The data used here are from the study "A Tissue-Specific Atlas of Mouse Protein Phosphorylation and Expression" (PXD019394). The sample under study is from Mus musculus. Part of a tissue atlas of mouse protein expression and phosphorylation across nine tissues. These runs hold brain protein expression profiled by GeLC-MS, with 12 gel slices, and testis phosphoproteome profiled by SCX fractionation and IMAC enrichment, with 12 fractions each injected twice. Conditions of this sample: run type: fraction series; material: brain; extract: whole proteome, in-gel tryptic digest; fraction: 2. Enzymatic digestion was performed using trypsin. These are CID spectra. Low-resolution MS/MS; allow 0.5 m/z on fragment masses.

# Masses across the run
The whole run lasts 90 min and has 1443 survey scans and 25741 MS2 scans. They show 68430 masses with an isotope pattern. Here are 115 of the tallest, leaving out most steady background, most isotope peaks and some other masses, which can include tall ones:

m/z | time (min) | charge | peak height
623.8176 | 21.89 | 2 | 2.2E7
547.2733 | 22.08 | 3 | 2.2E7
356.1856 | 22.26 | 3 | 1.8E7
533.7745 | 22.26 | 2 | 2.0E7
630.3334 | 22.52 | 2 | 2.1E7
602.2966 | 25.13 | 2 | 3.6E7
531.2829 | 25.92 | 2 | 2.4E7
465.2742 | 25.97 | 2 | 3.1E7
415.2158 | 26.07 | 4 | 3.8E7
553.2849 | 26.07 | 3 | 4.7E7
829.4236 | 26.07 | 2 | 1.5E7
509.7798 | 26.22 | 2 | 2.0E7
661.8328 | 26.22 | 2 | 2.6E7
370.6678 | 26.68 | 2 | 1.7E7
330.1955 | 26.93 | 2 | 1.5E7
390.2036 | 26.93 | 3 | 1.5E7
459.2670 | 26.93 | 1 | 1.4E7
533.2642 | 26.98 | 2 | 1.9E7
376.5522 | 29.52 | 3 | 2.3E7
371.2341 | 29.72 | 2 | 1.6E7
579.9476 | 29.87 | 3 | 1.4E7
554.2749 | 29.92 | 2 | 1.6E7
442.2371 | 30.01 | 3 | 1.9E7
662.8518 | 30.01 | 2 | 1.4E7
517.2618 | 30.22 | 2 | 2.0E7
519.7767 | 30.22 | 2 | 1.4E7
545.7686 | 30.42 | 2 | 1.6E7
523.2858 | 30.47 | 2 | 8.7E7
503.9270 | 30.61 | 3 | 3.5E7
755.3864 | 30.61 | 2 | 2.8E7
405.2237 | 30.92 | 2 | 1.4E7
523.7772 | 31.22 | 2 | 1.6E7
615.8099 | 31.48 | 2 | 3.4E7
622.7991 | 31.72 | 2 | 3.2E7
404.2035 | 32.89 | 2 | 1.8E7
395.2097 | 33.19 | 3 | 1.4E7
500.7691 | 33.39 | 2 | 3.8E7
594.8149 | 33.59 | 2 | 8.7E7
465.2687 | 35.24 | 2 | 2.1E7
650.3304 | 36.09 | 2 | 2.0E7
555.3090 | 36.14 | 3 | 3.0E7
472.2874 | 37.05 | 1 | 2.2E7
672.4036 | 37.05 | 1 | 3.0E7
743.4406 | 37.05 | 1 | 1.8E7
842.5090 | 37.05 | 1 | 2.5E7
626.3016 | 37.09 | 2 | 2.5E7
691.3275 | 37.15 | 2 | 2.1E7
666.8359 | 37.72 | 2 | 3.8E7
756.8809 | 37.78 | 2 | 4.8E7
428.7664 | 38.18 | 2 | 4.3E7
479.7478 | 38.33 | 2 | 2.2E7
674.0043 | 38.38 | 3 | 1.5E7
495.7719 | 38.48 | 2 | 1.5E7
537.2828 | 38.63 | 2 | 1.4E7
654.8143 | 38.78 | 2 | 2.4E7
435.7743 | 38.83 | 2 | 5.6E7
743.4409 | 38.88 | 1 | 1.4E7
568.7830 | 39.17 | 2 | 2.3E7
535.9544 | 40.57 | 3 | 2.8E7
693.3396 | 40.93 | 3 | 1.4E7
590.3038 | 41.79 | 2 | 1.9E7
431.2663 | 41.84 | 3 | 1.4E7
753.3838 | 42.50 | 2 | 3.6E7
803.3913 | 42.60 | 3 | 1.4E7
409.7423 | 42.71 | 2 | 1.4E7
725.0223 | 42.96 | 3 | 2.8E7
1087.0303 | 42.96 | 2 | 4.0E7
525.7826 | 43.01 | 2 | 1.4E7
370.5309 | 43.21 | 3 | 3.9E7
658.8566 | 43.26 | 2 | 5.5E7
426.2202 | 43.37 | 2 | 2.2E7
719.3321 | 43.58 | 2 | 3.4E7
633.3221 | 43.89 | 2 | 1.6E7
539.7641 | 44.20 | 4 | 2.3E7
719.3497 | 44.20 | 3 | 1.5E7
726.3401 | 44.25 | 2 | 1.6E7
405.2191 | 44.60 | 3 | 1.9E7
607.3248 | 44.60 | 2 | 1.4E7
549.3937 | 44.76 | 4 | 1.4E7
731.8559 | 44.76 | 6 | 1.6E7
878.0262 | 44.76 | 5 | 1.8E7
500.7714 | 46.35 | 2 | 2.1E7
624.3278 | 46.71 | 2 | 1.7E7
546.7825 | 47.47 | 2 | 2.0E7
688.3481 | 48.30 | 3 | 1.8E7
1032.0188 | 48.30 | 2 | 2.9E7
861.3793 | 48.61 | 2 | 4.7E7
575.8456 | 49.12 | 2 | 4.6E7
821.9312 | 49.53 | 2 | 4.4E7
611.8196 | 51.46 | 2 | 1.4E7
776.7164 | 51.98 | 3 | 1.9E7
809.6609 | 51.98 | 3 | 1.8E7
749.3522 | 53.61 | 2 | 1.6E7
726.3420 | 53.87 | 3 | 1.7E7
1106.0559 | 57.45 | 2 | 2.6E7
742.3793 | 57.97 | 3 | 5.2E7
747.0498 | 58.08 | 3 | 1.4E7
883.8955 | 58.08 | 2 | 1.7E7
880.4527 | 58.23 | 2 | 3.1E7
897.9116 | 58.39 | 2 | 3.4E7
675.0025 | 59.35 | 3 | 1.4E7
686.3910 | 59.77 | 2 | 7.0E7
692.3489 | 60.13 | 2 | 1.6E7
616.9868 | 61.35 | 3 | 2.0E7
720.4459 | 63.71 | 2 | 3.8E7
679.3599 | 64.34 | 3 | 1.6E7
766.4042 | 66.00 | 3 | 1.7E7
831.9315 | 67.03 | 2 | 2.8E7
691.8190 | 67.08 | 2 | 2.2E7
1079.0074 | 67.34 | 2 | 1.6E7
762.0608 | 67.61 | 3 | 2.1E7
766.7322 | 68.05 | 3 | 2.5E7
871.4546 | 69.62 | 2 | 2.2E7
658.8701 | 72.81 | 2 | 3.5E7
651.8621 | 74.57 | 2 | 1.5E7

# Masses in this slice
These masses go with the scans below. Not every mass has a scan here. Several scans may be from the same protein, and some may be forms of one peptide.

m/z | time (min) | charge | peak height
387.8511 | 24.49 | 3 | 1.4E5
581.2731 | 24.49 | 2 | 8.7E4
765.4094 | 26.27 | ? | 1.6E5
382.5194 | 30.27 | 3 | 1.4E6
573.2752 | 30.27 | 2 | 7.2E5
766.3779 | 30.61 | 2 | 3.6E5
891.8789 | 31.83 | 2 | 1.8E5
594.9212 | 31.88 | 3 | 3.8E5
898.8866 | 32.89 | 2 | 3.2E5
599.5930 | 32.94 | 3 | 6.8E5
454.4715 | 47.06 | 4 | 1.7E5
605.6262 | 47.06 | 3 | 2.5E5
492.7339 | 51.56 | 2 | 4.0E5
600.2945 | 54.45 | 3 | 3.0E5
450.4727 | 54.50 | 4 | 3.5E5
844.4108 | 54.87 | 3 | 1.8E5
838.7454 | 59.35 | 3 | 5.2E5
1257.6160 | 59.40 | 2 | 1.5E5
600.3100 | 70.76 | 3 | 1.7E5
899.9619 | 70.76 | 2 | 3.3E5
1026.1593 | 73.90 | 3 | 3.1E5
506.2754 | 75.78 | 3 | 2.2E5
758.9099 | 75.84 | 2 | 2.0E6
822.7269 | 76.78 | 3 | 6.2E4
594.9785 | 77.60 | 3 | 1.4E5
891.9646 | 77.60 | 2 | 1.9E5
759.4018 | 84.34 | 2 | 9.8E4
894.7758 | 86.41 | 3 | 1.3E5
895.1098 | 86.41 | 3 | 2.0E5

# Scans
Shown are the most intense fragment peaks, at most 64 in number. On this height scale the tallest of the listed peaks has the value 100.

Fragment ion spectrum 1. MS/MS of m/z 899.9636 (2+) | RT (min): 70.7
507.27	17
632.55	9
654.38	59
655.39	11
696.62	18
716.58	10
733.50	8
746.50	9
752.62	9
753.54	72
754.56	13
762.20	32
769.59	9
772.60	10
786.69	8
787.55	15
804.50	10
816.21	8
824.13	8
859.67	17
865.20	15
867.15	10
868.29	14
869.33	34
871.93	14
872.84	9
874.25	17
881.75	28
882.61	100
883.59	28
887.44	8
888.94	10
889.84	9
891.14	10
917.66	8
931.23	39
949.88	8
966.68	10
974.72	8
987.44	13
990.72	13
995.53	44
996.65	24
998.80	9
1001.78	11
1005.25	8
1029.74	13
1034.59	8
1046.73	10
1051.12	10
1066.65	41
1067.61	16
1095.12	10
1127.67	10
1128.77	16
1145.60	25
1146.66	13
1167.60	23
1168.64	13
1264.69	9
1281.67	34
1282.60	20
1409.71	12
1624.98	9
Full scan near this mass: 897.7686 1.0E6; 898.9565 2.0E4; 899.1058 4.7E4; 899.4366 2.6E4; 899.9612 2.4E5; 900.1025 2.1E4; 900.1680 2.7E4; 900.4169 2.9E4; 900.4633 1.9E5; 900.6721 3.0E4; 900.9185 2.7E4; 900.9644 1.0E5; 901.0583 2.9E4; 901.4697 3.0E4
Peak labels:
y4+: 507.27
y5+ +F: 654.38
y6+ +V: 753.54
y7+ +E: 882.61
y8+ +L: 995.53
y9+ +A: 1066.65
y10+ +T: 1167.60
y11+ +N: 1281.67
y12+ +Q: 1409.71
y13++ +L: 762.20
b6+: 733.50
b7+ +A: 804.50
b8+ +L: 917.66
b9+ +E: 1046.73
b10+ +V: 1145.60
b14+: 1624.98
b10-H2O+: 1127.67
y11-H2O++ or b5+: 632.55
y11-NH3+ or a11+: 1264.69
precursor-H2O++: 891.14
y5+ 13C: 655.39
y6+ 13C: 754.56
y7+ 13C: 883.59
y8+ 13C: 996.65
y9+ 13C: 1067.61
b10+ 13C: 1146.66
y10+ 13C: 1168.64
y11+ 13C: 1282.60
Leading candidate: YLLQNTALEVFM[Oxidation]ANR
Match probability: 0.99
Source protein: Neurobeachin (Nbea, Q9EPN1)

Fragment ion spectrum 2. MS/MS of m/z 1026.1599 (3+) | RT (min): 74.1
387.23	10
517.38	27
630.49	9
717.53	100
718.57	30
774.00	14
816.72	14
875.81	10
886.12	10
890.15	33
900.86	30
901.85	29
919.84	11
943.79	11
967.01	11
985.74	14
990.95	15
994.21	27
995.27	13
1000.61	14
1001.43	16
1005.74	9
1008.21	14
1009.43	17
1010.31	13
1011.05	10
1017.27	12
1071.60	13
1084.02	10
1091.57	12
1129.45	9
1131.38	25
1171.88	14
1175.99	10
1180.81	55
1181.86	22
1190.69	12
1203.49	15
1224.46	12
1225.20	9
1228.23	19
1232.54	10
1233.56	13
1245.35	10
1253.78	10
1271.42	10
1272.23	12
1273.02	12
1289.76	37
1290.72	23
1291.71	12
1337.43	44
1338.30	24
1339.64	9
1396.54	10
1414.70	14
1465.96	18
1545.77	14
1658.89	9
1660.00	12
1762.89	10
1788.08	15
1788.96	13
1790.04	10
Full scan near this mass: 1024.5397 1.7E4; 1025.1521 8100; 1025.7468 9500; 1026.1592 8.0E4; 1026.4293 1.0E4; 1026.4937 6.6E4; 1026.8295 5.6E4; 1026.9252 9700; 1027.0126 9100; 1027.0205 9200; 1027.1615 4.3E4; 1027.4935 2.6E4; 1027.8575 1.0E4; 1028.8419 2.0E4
Peak labels:
y4+: 517.38
y5+ +L: 630.49
y6+ +S: 717.53
y7+ +V: 816.72
y12+: 1289.76
b10+: 1071.60
b13+ +TEL: 1414.70
b14+ +M: 1545.77
b15+ +L: 1658.89
b16+ +E: 1788.08
b21++: 1131.38
b22++ +V: 1180.81
b25++ +SLL: 1337.43
b27++ +QE: 1465.96
y3-NH3+: 387.23
y22++ or y11+: 1232.54
y6+ 13C: 718.57
y12+ 13C: 1290.72
b16+ 13C: 1788.96
Leading candidate: SQAIVNQNSETELMLEGDDDAVSLLQEK
Match probability: 0.90
Source protein: Neurobeachin (Nbea, Q9EPN1)

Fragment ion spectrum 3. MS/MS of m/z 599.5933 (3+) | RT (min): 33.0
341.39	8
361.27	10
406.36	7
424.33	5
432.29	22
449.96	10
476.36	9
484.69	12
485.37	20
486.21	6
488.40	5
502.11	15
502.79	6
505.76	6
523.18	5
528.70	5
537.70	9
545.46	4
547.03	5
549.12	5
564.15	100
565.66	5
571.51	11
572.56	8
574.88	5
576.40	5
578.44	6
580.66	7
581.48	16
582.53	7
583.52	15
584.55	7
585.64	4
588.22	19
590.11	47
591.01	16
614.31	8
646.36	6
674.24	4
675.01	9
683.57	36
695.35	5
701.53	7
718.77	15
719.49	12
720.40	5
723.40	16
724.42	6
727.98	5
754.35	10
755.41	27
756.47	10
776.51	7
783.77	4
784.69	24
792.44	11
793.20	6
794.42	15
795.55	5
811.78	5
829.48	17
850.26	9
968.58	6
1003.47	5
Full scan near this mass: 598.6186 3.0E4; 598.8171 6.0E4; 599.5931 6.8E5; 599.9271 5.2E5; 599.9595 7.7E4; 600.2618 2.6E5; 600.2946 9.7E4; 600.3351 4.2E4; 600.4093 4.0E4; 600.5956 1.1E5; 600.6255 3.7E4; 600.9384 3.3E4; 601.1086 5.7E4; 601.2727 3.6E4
Peak labels:
y3+ +ADR: 361.27
y4+ +A: 432.29
y6+ +QY: 723.40
y7+ +A: 794.42
y8+ +C[Propionamide]: 968.58
y8++: 484.69
b5+: 614.31
b7+ +SQ: 829.48
b8+ +C[Propionamide]: 1003.47
b9++ +A: 537.70
b11++ +QY: 683.57
b12++ +A: 718.77
b13++ +A: 754.35
y10-H2O++: 583.52
y6+ 13C: 724.42
y7+ 13C: 795.55
Leading candidate: HAEFESQC[Propionamide]AQYAADR
Match probability: 0.90
Source protein: Neurobeachin (Nbea, Q9EPN1)

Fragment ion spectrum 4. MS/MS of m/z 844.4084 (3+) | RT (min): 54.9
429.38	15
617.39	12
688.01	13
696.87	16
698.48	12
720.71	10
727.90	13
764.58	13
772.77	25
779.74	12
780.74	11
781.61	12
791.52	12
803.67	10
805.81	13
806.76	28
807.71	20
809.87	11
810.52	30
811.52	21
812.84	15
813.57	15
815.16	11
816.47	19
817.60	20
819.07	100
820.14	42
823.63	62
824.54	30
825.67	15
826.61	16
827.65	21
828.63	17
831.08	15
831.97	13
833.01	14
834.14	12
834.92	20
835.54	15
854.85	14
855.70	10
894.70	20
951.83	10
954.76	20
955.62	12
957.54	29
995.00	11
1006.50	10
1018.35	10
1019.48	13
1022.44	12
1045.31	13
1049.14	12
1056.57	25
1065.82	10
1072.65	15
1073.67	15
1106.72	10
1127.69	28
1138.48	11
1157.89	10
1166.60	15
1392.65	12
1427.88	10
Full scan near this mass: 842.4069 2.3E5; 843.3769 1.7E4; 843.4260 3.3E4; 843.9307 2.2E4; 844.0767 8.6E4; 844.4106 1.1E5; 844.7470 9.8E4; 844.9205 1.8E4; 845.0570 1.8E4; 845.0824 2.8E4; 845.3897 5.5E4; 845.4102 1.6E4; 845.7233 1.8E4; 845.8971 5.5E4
Peak labels:
y7+: 764.58
y11+: 1166.60
y13+ +PE: 1392.65
y13++: 696.87
y15++ +PM[Oxidation]: 819.07
y16++ +A: 854.85
y18++ +TV: 954.76
b8+: 823.63
b9+ +A: 894.70
b19++: 1006.50
b21++ +SI: 1106.72
b8+ 13C: 824.54
Leading candidate: NLPAVQTVAPM[Oxidation]PEDSAENMSITAK selected as M+1
Match probability: 0.80
Source protein: Neurobeachin (Nbea, Q9EPN1), if the peptide is right

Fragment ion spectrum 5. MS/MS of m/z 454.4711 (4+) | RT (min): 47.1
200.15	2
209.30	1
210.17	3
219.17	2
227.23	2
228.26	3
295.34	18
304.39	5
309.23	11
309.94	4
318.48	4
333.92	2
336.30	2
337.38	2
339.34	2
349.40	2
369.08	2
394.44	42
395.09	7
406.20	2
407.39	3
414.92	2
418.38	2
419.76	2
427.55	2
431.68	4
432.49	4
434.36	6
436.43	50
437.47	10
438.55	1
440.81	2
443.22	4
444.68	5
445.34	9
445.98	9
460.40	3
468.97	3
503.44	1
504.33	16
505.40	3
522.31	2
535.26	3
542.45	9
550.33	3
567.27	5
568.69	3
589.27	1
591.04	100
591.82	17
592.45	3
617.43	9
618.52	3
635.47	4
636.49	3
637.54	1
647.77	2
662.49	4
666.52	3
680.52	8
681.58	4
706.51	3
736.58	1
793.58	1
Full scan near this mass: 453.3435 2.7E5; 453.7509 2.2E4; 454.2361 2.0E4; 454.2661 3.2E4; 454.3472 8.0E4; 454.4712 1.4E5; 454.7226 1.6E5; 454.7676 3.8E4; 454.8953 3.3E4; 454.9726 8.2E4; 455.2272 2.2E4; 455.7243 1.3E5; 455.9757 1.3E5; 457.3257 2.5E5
Peak labels:
y7++: 468.97
y8++ +M[Oxidation]: 542.45
y9++ +P: 591.04
y9+++: 394.44
b5+: 522.31
b6+ +L: 635.47
b6-H2O+: 617.43
b6-H2O++: 309.23
b9++ or b5-H2O+: 504.33
b6-H2O+ 13C: 618.52
Leading candidate: EAHAILPM[Oxidation]QFHSFDR
Match probability: 0.85
Source protein: Neurobeachin (Nbea, Q9EPN1)

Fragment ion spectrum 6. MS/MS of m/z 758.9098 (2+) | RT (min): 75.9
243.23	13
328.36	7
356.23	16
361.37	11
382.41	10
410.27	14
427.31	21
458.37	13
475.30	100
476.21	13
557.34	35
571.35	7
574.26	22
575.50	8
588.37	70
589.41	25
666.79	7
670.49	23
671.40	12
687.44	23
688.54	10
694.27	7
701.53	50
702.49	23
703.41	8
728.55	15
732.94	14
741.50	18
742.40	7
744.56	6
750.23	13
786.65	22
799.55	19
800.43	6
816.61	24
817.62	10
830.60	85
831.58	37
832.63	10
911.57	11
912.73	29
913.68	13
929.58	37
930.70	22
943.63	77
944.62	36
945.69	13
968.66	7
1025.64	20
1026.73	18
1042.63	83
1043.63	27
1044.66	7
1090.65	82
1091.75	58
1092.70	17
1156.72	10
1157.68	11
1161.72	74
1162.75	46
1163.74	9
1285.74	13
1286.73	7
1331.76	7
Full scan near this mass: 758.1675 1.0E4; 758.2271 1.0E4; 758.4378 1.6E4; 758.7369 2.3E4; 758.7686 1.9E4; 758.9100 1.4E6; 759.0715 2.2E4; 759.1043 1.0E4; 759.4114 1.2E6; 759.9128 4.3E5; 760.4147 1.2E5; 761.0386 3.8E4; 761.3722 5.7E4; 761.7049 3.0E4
Peak labels:
y3+ +EGR: 361.37
y4+ +N: 475.30
y5+ +I: 588.37
y6+ +L: 701.53
y7+ +E: 830.60
y8+ +I: 943.63
y9+ +F: 1090.65
y10+ +A: 1161.72
y12+ +GL: 1331.76
b3+ +NAG: 243.23
b4+ +L: 356.23
b5+ +A: 427.31
b6+ +F: 574.26
b7+ +I: 687.44
b8+ +E: 816.61
b9+ +L: 929.58
b10+ +I: 1042.63
b11+ +N: 1156.72
b12+ +E: 1285.74
y5-NH3+: 571.35
b5-NH3+: 410.27
b6-NH3+: 557.34
b7-NH3+: 670.49
b8-NH3+: 799.55
b9-H2O+: 911.57
b10-NH3+: 1025.64
a4+: 328.36
precursor-H2O++: 750.23
y4+ 13C: 476.21
y5+ 13C: 589.41
b7-NH3+ 13C: 671.40
b7+ 13C: 688.54
y6+ 13C: 702.49
b8-NH3+ 13C: 800.43
b8+ 13C: 817.62
y7+ 13C: 831.58
b9+ 13C: 930.70
y8+ 13C: 944.62
b10+ 13C: 1043.63
y9+ 13C: 1091.75
y10+ 13C: 1162.75
b12+ 13C: 1286.73
Leading candidate: NAGLAFIELINEGR
Match probability: 0.99
Source protein: Neurobeachin (Nbea, Q9EPN1)

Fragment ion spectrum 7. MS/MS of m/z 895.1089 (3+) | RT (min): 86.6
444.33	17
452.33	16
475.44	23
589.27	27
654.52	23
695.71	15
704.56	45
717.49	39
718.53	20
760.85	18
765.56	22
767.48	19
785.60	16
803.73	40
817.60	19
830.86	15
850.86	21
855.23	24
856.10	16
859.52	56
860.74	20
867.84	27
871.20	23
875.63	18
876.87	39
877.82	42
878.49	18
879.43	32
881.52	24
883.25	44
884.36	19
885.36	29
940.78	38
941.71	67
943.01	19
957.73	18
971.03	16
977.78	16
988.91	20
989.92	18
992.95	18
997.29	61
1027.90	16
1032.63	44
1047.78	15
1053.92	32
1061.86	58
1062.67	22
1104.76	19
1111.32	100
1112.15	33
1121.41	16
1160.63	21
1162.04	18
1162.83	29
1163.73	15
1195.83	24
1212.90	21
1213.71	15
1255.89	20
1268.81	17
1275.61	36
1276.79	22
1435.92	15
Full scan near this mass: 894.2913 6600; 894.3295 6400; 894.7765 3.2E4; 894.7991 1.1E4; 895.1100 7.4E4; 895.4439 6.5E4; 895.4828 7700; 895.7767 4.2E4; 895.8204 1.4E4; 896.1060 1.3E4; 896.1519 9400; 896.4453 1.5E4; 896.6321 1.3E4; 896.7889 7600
Peak labels:
y4+: 475.44
y5+ +N: 589.27
y6+ +Q: 717.49
y8+ +EW: 1032.63
y9+ +Q: 1160.63
y11++ +C[Carbamidomethyl]S: 704.56
y12++ +L: 760.85
y13++ +L: 817.60
y15++ +VM[Oxidation]: 940.78
y16++ +L: 997.29
y17++ +E: 1061.86
y18++ +V: 1111.32
b11+: 1162.83
b12+ +L: 1275.61
b13+ +C[Carbamidomethyl]: 1435.92
b18++: 1047.78
b19++ +N: 1104.76
b22++ +SIQ: 1268.81
b5-H2O+: 444.33
b8-H2O+: 785.60
b16-H2O++: 881.52
b11+ 13C: 1163.73
b12+ 13C: 1276.79
Leading candidate: SSTSVVELVM[Oxidation]LLC[Carbamidomethyl]SQEWQNSIQK selected as M+1
Match probability: 0.98
Source protein: Neurobeachin (Nbea, Q9EPN1)

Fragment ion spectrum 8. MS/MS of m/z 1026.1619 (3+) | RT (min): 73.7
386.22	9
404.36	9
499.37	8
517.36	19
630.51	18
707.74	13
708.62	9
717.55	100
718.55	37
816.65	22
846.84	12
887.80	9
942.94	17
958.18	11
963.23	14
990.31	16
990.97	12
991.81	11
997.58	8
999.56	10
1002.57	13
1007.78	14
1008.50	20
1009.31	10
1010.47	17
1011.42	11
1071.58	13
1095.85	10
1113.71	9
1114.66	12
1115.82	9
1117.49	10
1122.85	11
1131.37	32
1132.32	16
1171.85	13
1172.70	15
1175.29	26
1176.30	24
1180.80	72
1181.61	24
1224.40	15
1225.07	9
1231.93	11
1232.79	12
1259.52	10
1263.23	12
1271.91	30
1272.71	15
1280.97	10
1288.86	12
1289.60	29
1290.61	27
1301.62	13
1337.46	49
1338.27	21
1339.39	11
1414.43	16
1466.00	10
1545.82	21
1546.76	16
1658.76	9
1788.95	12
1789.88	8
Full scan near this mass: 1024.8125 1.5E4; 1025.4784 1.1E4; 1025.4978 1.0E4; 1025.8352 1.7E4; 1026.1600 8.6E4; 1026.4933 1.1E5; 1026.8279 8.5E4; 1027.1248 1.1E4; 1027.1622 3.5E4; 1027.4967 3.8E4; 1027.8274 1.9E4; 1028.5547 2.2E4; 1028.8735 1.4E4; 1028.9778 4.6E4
The same precursor as scan 2 and at about the same time. The peaks in common include that scan's b21++, b22++, b25++, b27++, y4+, y5+, y6+ and y7+.
Peak labels:
y3+ +QEK: 404.36
y4+ +L: 517.36
y5+ +L: 630.51
y6+ +S: 717.55
y7+ +V: 816.65
y9+ +DA: 1002.57
b5+: 499.37
b10+: 1071.58
b11+ +T: 1172.70
b12+ +E: 1301.62
b14+ +LM: 1545.82
b20++: 1095.85
b21++ +A: 1131.37
b22++ +V: 1180.80
b23++ +S: 1224.40
b25++ +LL: 1337.46
b27++ +QE: 1466.00
b22-H2O++: 1171.85
b24-H2O++: 1271.91
y11+ or y22++: 1232.79
b24++ or y23-H2O++: 1280.97
y12+ or y23++: 1289.60
y6+ 13C: 718.55
b14+ 13C: 1546.76
Leading candidate: SQAIVNQNSETELMLEGDDDAVSLLQEK
Match probability: 0.99
Source protein: Neurobeachin (Nbea, Q9EPN1)

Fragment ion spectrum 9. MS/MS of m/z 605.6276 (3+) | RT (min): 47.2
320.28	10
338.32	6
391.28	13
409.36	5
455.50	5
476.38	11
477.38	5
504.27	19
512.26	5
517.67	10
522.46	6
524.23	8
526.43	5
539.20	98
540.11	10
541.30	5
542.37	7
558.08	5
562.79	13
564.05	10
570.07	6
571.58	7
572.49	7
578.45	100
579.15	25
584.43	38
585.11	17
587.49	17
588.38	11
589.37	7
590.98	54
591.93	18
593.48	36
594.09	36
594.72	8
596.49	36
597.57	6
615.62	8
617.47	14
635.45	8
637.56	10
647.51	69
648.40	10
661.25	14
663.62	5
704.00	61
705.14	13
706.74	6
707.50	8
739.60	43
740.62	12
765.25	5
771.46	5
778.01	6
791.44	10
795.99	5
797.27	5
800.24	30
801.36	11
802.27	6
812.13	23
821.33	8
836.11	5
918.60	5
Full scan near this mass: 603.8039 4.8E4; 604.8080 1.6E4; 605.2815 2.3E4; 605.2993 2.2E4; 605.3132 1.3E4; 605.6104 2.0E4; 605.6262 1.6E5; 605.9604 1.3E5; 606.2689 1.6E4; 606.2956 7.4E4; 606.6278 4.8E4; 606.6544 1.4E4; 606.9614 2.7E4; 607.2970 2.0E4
The same neutral mass as scan 5, at another charge and at about the same time. Shared peaks include scan 5's b5+, b6+, y8++ and y9++.
Peak labels:
y4+: 524.23
y5+ +H: 661.25
y8++ +M[Oxidation]QF: 542.37
y9++ +P: 590.98
y10++ +L: 647.51
y11++ +I: 704.00
y12++ +A: 739.60
y13+++ +H: 539.20
y14+++ +A: 562.79
b3+ +EAH: 338.32
b4+ +A: 409.36
b5+ +I: 522.46
b6+ +L: 635.45
y6-NH3+: 791.44
b9++ or b5-H2O+: 504.27
Leading candidate: EAHAILPM[Oxidation]QFHSFDR
Match probability: 0.99
Source protein: Neurobeachin (Nbea, Q9EPN1)

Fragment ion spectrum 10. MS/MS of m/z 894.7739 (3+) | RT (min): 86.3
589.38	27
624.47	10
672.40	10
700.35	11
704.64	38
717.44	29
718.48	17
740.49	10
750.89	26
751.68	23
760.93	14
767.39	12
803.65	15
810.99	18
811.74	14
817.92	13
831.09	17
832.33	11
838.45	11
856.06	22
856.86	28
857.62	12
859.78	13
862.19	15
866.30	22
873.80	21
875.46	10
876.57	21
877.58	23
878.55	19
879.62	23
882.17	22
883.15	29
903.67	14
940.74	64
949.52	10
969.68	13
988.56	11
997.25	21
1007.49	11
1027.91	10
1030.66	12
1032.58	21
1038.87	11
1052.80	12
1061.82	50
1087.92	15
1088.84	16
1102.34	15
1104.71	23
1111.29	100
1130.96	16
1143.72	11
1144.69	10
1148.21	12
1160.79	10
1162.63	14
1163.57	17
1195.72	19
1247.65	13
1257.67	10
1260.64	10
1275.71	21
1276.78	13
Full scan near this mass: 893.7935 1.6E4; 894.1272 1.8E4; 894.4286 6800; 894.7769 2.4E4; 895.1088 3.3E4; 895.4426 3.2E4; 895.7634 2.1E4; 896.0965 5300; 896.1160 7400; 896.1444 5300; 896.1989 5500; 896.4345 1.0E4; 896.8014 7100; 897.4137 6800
Peak labels:
y5+: 589.38
y6+ +Q: 717.44
y7+ +W: 903.67
y8+ +E: 1032.58
y10+ +SQ: 1247.65
y11++ +C[Carbamidomethyl]: 704.64
y12++ +L: 760.93
y15++ +VM[Oxidation]L: 940.74
y16++ +L: 997.25
y17++ +E: 1061.82
y18++ +V: 1111.29
b11+: 1162.63
b12+ +L: 1275.71
b19++: 1104.71
b20++ +S: 1148.21
b7-H2O+: 672.40
y19++ or y9+: 1160.79
b12+ 13C: 1276.78
Leading candidate: SSTSVVELVM[Oxidation]LLC[Carbamidomethyl]SQEWQNSIQK
Match probability: 0.99
Source protein: Neurobeachin (Nbea, Q9EPN1)

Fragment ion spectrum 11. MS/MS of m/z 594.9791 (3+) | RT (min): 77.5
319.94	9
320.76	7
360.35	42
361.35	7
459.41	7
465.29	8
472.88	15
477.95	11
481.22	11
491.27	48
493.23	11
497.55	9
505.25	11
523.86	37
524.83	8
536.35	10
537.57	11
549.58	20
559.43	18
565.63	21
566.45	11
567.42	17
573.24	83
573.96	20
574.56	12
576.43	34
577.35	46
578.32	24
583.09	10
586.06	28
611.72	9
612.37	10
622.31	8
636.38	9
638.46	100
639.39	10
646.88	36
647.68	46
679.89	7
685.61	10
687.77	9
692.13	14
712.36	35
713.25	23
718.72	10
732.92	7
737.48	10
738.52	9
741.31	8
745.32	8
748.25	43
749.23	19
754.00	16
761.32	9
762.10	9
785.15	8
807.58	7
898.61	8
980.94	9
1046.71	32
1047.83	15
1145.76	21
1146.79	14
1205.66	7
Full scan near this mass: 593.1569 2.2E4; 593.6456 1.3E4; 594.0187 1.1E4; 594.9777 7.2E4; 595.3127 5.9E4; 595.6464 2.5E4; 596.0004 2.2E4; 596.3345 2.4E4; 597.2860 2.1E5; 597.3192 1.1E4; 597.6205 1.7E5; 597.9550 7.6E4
Compared with scan 1, this peptide measures about 16.00 Da lighter. Recurring here: that scan's b9+ and b10+. Moved by the same mass, divided by the ion's charge: that scan's y4+ to 491.27, y5+ to 638.46, y6+ to 737.48, y13++ to 754.00.
Peak labels:
y3+ +ANR: 360.35
y4+ +M: 491.27
y5+ +F: 638.46
y5++: 319.94
y6+ +V: 737.48
y10++: 576.43
y13++ +LQN: 754.00
b8++: 459.41
b9+ +E: 1046.71
b9++: 523.86
b10+ +V: 1145.76
b10++: 573.24
b11++ +F: 646.88
b12++ +M: 712.36
b13++ +A: 748.25
y10-H2O++: 567.42
y3+ 13C: 361.35
y5+ 13C: 639.39
b9+ 13C: 1047.83
b10+ 13C: 1146.79
Leading candidate: YLLQNTALEVFMANR
Match probability: 0.99
Source protein: Neurobeachin (Nbea, Q9EPN1)

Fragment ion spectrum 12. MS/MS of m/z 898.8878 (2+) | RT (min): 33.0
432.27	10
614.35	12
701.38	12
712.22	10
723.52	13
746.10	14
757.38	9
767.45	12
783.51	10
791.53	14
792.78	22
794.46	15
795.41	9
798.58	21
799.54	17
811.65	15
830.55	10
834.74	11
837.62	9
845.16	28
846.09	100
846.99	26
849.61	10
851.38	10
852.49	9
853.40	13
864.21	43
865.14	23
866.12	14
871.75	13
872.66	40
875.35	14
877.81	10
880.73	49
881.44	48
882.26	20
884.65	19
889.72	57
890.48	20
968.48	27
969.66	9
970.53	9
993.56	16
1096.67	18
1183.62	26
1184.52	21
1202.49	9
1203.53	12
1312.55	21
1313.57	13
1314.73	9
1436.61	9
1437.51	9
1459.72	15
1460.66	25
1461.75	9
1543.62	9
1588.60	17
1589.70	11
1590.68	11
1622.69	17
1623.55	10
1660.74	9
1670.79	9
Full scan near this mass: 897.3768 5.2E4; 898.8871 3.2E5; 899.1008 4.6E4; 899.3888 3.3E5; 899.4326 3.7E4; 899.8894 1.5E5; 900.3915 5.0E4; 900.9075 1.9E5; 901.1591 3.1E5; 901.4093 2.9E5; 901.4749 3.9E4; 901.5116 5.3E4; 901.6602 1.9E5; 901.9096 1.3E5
The same neutral mass as scan 3, at another charge and at about the same time. Shared peaks include that scan's b5+, y4+, y6+, y7+ and y8+.
Peak labels:
y4+: 432.27
y6+ +QY: 723.52
y7+ +A: 794.46
y8+ +C[Propionamide]: 968.48
y9+ +Q: 1096.67
y10+ +S: 1183.62
y11+ +E: 1312.55
y12+ +F: 1459.72
y13+ +E: 1588.60
y14++ +A: 830.55
b5+: 614.35
b6+ +S: 701.38
b10+: 1202.49
b12+ +YA: 1436.61
b14+ +AD: 1622.69
precursor-H2O++: 889.72
y7+ 13C: 795.41
y8+ 13C: 969.66
y11+ 13C: 1313.57
b12+ 13C: 1437.51
y13+ 13C: 1589.70
b14+ 13C: 1623.55
Leading candidate: HAEFESQC[Propionamide]AQYAADR
Match probability: 0.70
Source protein: Neurobeachin (Nbea, Q9EPN1), if the peptide is right

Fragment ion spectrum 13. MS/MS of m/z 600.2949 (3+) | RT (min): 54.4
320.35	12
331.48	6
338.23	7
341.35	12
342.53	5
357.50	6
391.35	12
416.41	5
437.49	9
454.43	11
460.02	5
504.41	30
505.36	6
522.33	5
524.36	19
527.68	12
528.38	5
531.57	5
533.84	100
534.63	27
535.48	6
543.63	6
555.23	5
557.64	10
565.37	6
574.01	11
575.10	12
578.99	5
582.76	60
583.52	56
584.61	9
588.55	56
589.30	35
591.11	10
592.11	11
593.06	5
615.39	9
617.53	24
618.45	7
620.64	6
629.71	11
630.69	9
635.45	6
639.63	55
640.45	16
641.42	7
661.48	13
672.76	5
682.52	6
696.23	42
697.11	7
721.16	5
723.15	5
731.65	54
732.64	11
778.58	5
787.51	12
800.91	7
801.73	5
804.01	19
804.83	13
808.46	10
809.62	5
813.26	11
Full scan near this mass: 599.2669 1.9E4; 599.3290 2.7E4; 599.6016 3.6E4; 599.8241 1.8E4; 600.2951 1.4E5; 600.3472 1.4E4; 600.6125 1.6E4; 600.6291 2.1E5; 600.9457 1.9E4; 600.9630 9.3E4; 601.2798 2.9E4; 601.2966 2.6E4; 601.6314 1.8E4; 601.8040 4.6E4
Relative to scan 5, this peptide measures about 15.99 Da lighter. Shared peaks include that scan's b5+ and b6+. Shifted by that mass, divided by the ion's charge: that scan's y9++ to 582.76.
Peak labels:
y3+ +FDR: 437.49
y4+ +S: 524.36
y5+ +H: 661.48
y6+ +F: 808.46
y9++ +PMQ: 582.76
y10++ +L: 639.63
y11++ +I: 696.23
y12++ +A: 731.65
y13+++ +H: 533.84
y14+++ +A: 557.64
b3+ +EAH: 338.23
b5+ +AI: 522.33
b6+ +L: 635.45
b14++: 813.26
b3-H2O+: 320.35
b4-H2O+: 391.35
b6-H2O+: 617.53
b13+++ or b5-H2O+: 504.41
b6-H2O+ 13C: 618.45
y6+ 13C: 809.62
Leading candidate: EAHAILPMQFHSFDR
Match probability: 0.99
Source protein: Neurobeachin (Nbea, Q9EPN1)

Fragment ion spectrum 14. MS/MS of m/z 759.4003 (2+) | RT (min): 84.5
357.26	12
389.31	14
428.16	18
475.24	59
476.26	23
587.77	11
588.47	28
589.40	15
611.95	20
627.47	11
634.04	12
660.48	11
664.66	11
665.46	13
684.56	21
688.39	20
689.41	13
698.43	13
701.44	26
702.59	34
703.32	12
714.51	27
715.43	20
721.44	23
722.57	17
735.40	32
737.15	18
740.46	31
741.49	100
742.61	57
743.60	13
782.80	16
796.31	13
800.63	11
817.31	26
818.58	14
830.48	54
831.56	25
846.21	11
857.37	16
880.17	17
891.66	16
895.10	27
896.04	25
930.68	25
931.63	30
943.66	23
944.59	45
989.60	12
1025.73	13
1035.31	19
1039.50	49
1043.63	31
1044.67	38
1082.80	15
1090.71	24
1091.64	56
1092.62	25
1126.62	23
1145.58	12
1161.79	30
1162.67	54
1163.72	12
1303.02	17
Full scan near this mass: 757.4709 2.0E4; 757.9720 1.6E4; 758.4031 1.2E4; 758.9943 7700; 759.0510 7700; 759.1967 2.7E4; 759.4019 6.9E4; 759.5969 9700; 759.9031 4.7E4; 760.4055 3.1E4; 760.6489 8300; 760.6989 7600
Relative to scan 6, the neutral mass is about 0.98 Da heavier. The peaks in common include that scan's y4+, y5+, y6+, y7+, y8+, y9+ and y10+.
Peak labels:
y4+: 475.24
y5+ +I: 588.47
y6+ +L: 701.44
y7+ +E: 830.48
y8+ +I: 943.66
y9+ +F: 1090.71
y10+ +A: 1161.79
b4+: 357.26
b5+ +A: 428.16
b7+ +FI: 688.39
b8+ +E: 817.31
b9+ +L: 930.68
b10+ +I: 1043.63
b10-H2O+: 1025.73
y4+ 13C: 476.26
y7+ 13C: 831.56
Leading candidate: N[Deamidated]AGLAFIELINEGR
Match probability: 0.80
Source protein: Neurobeachin (Nbea, Q9EPN1), if the peptide is right

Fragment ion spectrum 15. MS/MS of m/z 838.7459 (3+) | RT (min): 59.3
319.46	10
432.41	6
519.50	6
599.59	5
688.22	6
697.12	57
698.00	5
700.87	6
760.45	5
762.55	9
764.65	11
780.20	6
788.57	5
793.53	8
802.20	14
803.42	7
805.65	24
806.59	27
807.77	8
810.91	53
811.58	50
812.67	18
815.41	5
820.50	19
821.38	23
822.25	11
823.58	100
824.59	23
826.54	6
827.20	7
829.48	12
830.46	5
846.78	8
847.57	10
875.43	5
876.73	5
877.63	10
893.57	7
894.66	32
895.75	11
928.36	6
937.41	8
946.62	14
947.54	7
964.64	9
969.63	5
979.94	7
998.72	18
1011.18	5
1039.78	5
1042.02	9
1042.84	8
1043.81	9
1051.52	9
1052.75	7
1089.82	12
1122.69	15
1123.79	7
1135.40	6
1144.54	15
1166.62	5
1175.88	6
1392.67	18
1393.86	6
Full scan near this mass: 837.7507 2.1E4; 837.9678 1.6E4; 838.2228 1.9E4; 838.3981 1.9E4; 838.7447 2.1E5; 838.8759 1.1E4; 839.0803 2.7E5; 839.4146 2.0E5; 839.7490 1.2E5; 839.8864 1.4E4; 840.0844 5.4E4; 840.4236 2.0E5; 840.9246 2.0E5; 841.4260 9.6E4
Peak labels:
y3+ +TAK: 319.46
y4+ +I: 432.41
y5+ +S: 519.50
y7+ +NM: 764.65
y8+ +E: 893.57
y9+ +A: 964.64
y10+ +S: 1051.52
y11+ +D: 1166.62
y13+ +PE: 1392.67
y13++: 697.12
y14++ +M: 762.55
y15++ +P: 810.91
y16++ +A: 846.78
y22++: 1144.54
b8+: 823.58
b9+ +A: 894.66
b11+ +PM: 1122.69
b19++: 998.72
b20++ +S: 1042.02
y15-H2O++: 802.20
b8-H2O+: 805.65
b8-NH3+: 806.59
b9-NH3+: 877.63
b21-H2O++: 1089.82
b23-H2O++: 1175.88
y18++ or y9-H2O+: 946.62
b8-NH3+ 13C: 807.77
b8+ 13C: 824.59
b9+ 13C: 895.75
b11+ 13C: 1123.79
y13+ 13C: 1393.86
Leading candidate: NLPAVQTVAPMPEDSAENMSITAK
Match probability: 0.99
Source protein: Neurobeachin (Nbea, Q9EPN1)

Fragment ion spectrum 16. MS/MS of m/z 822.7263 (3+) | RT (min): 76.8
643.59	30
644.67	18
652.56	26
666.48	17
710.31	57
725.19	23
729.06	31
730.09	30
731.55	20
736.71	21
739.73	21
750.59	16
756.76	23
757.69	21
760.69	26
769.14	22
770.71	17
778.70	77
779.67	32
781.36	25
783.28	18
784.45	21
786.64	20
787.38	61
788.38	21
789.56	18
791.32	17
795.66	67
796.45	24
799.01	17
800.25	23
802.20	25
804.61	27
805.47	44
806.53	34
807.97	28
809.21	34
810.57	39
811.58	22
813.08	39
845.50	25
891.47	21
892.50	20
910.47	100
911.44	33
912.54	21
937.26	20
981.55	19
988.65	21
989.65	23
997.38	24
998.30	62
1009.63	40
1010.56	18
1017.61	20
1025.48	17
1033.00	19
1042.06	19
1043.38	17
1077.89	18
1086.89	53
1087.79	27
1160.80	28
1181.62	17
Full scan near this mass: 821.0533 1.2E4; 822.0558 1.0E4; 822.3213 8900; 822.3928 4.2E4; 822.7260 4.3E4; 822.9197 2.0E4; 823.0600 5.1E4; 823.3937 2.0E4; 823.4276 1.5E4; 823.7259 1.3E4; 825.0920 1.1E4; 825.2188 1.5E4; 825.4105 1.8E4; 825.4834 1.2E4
Peak labels:
y6+: 666.48
y7+ +E: 795.66
y8+ +D: 910.47
y9+ +V: 1009.63
y11++ +FE: 643.59
y12++ +Y: 725.19
b10+: 1017.61
b13++ +YFE: 729.06
b14++ +V: 778.70
b20++: 1086.89
y8+ 13C: 911.44
y9+ 13C: 1010.56
Leading candidate: GTLSITTTEIYFEVDEDDAAFK selected as M+1
Match probability: 0.90
Source protein: Neurobeachin (Nbea, Q9EPN1)

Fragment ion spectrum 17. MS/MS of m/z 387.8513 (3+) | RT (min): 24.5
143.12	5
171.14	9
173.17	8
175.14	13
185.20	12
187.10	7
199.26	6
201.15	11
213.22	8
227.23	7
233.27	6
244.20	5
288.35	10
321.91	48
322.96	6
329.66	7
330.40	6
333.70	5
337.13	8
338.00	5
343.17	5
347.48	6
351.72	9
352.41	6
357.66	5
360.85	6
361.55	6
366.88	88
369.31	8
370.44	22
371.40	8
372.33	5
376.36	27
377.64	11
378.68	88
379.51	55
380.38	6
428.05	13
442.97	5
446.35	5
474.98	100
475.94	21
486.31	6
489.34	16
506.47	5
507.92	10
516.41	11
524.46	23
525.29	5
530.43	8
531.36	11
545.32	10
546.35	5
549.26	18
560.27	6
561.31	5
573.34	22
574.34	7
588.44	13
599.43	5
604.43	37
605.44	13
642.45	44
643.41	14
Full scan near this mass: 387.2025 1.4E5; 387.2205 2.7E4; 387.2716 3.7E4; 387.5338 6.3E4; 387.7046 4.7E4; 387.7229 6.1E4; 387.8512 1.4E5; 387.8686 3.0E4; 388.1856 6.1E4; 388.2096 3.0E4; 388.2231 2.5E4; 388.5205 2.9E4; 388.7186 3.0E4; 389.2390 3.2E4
Peak labels:
y4+: 376.36
y5+ +I: 489.34
y7++ +HL: 370.44
y9++ +C[Carbamidomethyl]D: 507.92
b4+: 560.27
b5++ +L: 337.13
y2-NH3+: 201.15
y8++ or b7-H2O++: 428.05
Leading candidate: M[Oxidation]C[Carbamidomethyl]DHLISAAK
Match probability: 0.90
Source protein: Neurobeachin (Nbea, Q9EPN1)

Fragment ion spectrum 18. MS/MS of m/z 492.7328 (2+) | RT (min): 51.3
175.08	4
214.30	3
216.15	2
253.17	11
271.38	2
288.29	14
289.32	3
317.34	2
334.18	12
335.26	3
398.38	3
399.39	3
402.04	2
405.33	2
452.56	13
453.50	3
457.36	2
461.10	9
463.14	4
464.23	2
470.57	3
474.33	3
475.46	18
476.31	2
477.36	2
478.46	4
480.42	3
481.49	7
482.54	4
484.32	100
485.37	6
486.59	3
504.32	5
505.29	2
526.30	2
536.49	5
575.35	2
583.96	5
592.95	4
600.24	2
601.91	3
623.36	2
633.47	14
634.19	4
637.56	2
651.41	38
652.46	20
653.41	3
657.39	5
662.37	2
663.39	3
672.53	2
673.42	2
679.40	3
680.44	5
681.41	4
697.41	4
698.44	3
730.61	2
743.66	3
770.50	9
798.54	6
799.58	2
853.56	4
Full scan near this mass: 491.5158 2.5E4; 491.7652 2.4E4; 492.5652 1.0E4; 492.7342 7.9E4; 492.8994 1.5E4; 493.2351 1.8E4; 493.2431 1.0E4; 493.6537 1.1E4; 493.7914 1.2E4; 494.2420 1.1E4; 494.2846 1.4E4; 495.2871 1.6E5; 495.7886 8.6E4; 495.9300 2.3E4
Peak labels:
y1+ +R: 175.08
y2+ +I: 288.29
y4+ +SE: 504.32
y5+ +F: 651.41
b2+ +WM[Oxidation]: 334.18
b5+ +FSE: 697.41
y5-H2O+: 633.47
b3-H2O+: 463.14
b5-H2O+: 679.40
y5+ 13C: 652.46
Leading candidate: WM[Oxidation]FSEIR
Match probability: 0.98
Source protein: Neurobeachin (Nbea, Q9EPN1)

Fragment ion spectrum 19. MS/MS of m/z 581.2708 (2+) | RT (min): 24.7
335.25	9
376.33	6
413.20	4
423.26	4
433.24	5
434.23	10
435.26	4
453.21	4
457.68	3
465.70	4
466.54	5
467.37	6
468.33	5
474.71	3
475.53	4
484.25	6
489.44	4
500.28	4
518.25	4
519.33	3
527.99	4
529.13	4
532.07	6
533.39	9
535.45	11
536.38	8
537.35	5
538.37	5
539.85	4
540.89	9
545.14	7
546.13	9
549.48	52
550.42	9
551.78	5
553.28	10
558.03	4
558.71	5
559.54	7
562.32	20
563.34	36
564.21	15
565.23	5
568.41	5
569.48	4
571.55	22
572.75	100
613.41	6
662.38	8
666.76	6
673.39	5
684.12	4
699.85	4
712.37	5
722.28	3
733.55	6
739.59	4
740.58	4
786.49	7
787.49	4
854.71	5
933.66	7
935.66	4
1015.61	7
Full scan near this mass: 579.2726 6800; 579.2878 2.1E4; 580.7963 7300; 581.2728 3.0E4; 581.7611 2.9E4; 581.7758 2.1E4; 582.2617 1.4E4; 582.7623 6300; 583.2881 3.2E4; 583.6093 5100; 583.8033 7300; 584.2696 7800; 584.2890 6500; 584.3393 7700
Peak labels:
y4+: 376.33
y5+ +I: 489.44
y7+ +HL: 739.59
b5+: 673.39
a4+: 532.07
precursor-H2O++: 572.75
Leading candidate: M[Oxidation]C[Carbamidomethyl]DHLISAAK
Match probability: 0.90
Source protein: Neurobeachin (Nbea, Q9EPN1)

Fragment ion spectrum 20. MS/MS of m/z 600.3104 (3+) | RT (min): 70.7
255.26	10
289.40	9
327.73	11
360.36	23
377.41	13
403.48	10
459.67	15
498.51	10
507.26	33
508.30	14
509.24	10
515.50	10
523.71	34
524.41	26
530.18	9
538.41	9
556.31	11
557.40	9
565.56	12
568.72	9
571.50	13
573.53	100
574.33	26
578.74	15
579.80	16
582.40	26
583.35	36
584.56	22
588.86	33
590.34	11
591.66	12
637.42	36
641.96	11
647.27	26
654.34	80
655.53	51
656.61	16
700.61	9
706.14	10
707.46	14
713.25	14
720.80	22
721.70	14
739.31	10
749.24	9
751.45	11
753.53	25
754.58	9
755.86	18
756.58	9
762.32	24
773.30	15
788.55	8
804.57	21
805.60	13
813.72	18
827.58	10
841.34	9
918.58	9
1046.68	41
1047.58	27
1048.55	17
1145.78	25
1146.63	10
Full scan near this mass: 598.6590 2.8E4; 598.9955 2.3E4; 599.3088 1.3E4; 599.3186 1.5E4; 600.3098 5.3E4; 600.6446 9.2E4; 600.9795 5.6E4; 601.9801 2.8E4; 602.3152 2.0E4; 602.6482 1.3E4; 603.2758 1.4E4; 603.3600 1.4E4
The same neutral mass as scan 1, in a different charge state and at about the same time. The peaks in common include scan 1's b7+, b9+, b10+, y4+, y5+, y6+ and y13++.
Peak labels:
y2+ +NR: 289.40
y3+ +A: 360.36
y4+ +M[Oxidation]: 507.26
y5+ +F: 654.34
y6+ +V: 753.53
y6++: 377.41
y8++ +LE: 498.51
y13++: 762.32
b7+: 804.57
b8++ +L: 459.67
b9+ +E: 1046.68
b9++: 523.71
b10+ +V: 1145.78
b10++: 573.53
b11++ +F: 647.27
y5-NH3+: 637.42
y4+ 13C: 508.30
y6+ 13C: 754.58
b7+ 13C: 805.60
b9+ 13C: 1047.58
b10+ 13C: 1146.63
Leading candidate: YLLQNTALEVFM[Oxidation]ANR
Match probability: 0.99
Source protein: Neurobeachin (Nbea, Q9EPN1)

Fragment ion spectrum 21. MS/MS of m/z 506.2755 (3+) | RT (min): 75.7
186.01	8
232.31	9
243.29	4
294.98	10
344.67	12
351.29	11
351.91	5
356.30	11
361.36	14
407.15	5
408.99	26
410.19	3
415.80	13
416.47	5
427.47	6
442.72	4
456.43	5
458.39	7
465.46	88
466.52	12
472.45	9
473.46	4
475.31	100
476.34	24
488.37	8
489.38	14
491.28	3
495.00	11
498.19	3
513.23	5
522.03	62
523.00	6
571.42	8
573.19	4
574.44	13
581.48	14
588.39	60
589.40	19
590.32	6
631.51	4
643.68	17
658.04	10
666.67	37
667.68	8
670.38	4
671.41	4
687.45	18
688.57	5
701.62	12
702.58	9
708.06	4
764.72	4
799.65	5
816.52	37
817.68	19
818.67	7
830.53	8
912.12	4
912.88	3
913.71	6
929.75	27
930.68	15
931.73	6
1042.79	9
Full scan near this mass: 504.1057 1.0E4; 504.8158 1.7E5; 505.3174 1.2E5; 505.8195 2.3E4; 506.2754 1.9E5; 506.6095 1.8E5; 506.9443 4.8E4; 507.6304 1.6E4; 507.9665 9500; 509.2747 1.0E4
Same neutral mass as scan 6, at another charge and at about the same time. Recurring here: scan 6's b8+, b9+, b10+, y3+, y4+, y5+, y6+ and y7+.
Peak labels:
y2+ +GR: 232.31
y3+ +E: 361.36
y4+ +N: 475.31
y5+ +I: 588.39
y5++: 294.98
y6+ +L: 701.62
y6++: 351.29
y7+ +E: 830.53
y7++: 415.80
y8++ +I: 472.45
y10++ +AF: 581.48
y12++ +GL: 666.67
b3+ +NAG: 243.29
b4+ +L: 356.30
b5+ +A: 427.47
b6+ +F: 574.44
b7+ +I: 687.45
b7++: 344.67
b8+ +E: 816.52
b8++: 408.99
b9+ +L: 929.75
b9++: 465.46
b10+ +I: 1042.79
b10++: 522.03
b12++ +NE: 643.68
y4-NH3+: 458.39
y5-NH3+: 571.42
b9-H2O++: 456.43
y4+ 13C: 476.34
y5+ 13C: 589.40
b7+ 13C: 688.57
b8+ 13C: 817.68
b9+ 13C: 930.68
Leading candidate: NAGLAFIELINEGR
Match probability: 0.99
Source protein: Neurobeachin (Nbea, Q9EPN1)

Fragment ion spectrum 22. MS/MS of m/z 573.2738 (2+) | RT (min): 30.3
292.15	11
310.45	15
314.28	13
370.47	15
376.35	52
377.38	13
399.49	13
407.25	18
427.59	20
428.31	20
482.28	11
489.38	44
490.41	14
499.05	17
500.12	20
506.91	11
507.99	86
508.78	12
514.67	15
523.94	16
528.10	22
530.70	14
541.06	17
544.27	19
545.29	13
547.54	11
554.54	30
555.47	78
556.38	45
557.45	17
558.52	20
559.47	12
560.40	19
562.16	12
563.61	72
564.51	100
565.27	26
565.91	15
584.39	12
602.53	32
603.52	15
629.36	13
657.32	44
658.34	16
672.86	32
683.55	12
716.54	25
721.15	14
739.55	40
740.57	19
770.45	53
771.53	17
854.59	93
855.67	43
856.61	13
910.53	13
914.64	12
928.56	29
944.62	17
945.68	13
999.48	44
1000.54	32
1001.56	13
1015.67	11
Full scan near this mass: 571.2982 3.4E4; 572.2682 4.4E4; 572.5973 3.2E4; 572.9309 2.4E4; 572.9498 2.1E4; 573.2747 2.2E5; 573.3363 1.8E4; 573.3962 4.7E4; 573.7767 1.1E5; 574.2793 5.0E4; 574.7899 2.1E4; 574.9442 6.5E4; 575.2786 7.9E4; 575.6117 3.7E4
Against scan 19, the neutral mass is about 15.99 Da lighter. Shared peaks include that scan's y4+, y5+ and y7+. Shifted by that mass: that scan's b5+ to 657.32.
Peak labels:
y4+: 376.35
y5+ +I: 489.38
y6+ +L: 602.53
y7+ +H: 739.55
y7++: 370.47
y8+ +D: 854.59
y9++ +C[Carbamidomethyl]: 507.99
b2+ +MC[Carbamidomethyl]: 292.15
b3+ +D: 407.25
b4+ +H: 544.27
b5+ +L: 657.32
b6+ +I: 770.45
b8+ +SA: 928.56
b9+ +A: 999.48
b8-H2O+: 910.53
precursor-H2O++: 564.51
y4+ 13C: 377.38
y5+ 13C: 490.41
y6+ 13C: 603.52
b5+ 13C: 658.34
y7+ 13C: 740.57
b6+ 13C: 771.53
y8+ 13C: 855.67
b9+ 13C: 1000.54
Leading candidate: MC[Carbamidomethyl]DHLISAAK
Match probability: 0.99
Source protein: Neurobeachin (Nbea, Q9EPN1)

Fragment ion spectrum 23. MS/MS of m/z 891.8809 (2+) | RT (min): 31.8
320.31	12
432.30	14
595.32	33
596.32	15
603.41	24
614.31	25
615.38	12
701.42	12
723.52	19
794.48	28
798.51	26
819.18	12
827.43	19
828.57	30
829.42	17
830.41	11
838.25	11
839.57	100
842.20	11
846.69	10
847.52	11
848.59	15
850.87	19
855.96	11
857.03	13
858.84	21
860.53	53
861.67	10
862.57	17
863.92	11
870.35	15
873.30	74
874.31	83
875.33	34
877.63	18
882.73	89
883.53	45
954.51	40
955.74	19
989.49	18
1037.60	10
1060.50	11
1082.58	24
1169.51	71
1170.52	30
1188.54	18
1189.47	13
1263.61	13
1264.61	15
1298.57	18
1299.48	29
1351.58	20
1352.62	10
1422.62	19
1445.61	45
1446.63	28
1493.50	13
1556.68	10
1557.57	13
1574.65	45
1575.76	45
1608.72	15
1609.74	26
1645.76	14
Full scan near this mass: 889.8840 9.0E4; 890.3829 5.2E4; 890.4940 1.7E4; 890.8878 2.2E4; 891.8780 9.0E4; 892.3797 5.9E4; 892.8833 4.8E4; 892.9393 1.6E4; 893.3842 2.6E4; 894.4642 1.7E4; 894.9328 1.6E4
Relative to scan 3, this peptide measures about 14.01 Da lighter. Recurring here: that scan's b5+, b7+, y4+ and y7+. Shifted by that mass: that scan's b8+ to 989.49, y8+ to 954.51.
Peak labels:
y4+: 432.30
y5+ +Y: 595.32
y7+ +AQ: 794.48
y8+ +C[Carbamidomethyl]: 954.51
y9+ +Q: 1082.58
y10+ +S: 1169.51
y11+ +E: 1298.57
y12+ +F: 1445.61
y13+ +E: 1574.65
y14+ +A: 1645.76
b5+: 614.31
b6+ +S: 701.42
b7+ +Q: 829.42
b8+ +C[Carbamidomethyl]: 989.49
b9+ +A: 1060.50
b10+ +Q: 1188.54
b11+ +Y: 1351.58
b12+ +A: 1422.62
b14+ +AD: 1608.72
y13-H2O+: 1556.68
b3-H2O+: 320.31
y6+ or y12++: 723.52
precursor-H2O++: 882.73
b5+ 13C: 615.38
b7+ 13C: 830.41
y10+ 13C: 1170.52
b10+ 13C: 1189.47
b11+ 13C: 1352.62
y12+ 13C: 1446.63
y13+ 13C: 1575.76
Leading candidate: HAEFESQC[Carbamidomethyl]AQYAADR
Match probability: 0.99
Source protein: Neurobeachin (Nbea, Q9EPN1)

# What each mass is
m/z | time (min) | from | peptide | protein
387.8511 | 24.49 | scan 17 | M[Oxidation]C[Carbamidomethyl]DHLISAAK | Nbea
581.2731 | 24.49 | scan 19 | M[Oxidation]C[Carbamidomethyl]DHLISAAK | Nbea
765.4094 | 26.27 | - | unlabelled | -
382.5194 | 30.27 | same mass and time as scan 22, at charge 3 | MC[Carbamidomethyl]DHLISAAK | Nbea
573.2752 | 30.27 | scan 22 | MC[Carbamidomethyl]DHLISAAK | Nbea
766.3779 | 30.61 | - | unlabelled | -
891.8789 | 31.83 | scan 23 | HAEFESQC[Carbamidomethyl]AQYAADR | Nbea
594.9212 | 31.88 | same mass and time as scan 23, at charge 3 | HAEFESQC[Carbamidomethyl]AQYAADR | Nbea
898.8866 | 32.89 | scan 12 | HAEFESQC[Propionamide]AQYAADR (uncertain) | Nbea, if the peptide is right
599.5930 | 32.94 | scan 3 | HAEFESQC[Propionamide]AQYAADR | Nbea
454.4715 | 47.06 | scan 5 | EAHAILPM[Oxidation]QFHSFDR | Nbea
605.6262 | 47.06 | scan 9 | EAHAILPM[Oxidation]QFHSFDR | Nbea
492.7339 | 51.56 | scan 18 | WM[Oxidation]FSEIR | Nbea
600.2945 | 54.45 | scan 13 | EAHAILPMQFHSFDR | Nbea
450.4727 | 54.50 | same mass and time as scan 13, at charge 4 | EAHAILPMQFHSFDR | Nbea
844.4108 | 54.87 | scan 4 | NLPAVQTVAPM[Oxidation]PEDSAENMSITAK selected as M+1 (uncertain) | Nbea, if the peptide is right
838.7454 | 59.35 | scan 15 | NLPAVQTVAPMPEDSAENMSITAK | Nbea
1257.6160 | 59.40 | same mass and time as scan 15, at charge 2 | NLPAVQTVAPMPEDSAENMSITAK | Nbea
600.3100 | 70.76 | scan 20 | YLLQNTALEVFM[Oxidation]ANR | Nbea
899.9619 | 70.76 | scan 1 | YLLQNTALEVFM[Oxidation]ANR | Nbea
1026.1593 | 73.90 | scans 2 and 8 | SQAIVNQNSETELMLEGDDDAVSLLQEK | Nbea
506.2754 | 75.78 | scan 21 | NAGLAFIELINEGR | Nbea
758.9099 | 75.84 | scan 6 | NAGLAFIELINEGR | Nbea
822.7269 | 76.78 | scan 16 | GTLSITTTEIYFEVDEDDAAFK selected as M+1 | Nbea
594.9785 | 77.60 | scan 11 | YLLQNTALEVFMANR | Nbea
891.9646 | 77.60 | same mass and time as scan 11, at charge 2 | YLLQNTALEVFMANR | Nbea
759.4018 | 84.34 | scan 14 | N[Deamidated]AGLAFIELINEGR (uncertain) | Nbea, if the peptide is right
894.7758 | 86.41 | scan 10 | SSTSVVELVM[Oxidation]LLC[Carbamidomethyl]SQEWQNSIQK | Nbea
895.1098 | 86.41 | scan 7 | SSTSVVELVM[Oxidation]LLC[Carbamidomethyl]SQEWQNSIQK selected as M+1 | Nbea

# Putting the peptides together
- Scans 1, 2, 3, 5, 6, 7, 8, 9, 10, 11, 13, 15, 16, 17, 18, 19, 20, 21, 22 and 23: 10 peptides of Neurobeachin (Nbea, Q9EPN1). These scans cover residues 1765-1779, 1854-1877, 1922-1958, 1990-2004, 2010-2019, 2106-2133, 2159-2180, 2197-2203 and 2210-2224 of its 2936 residues. Scans 4, 12 and 14 may belong here too.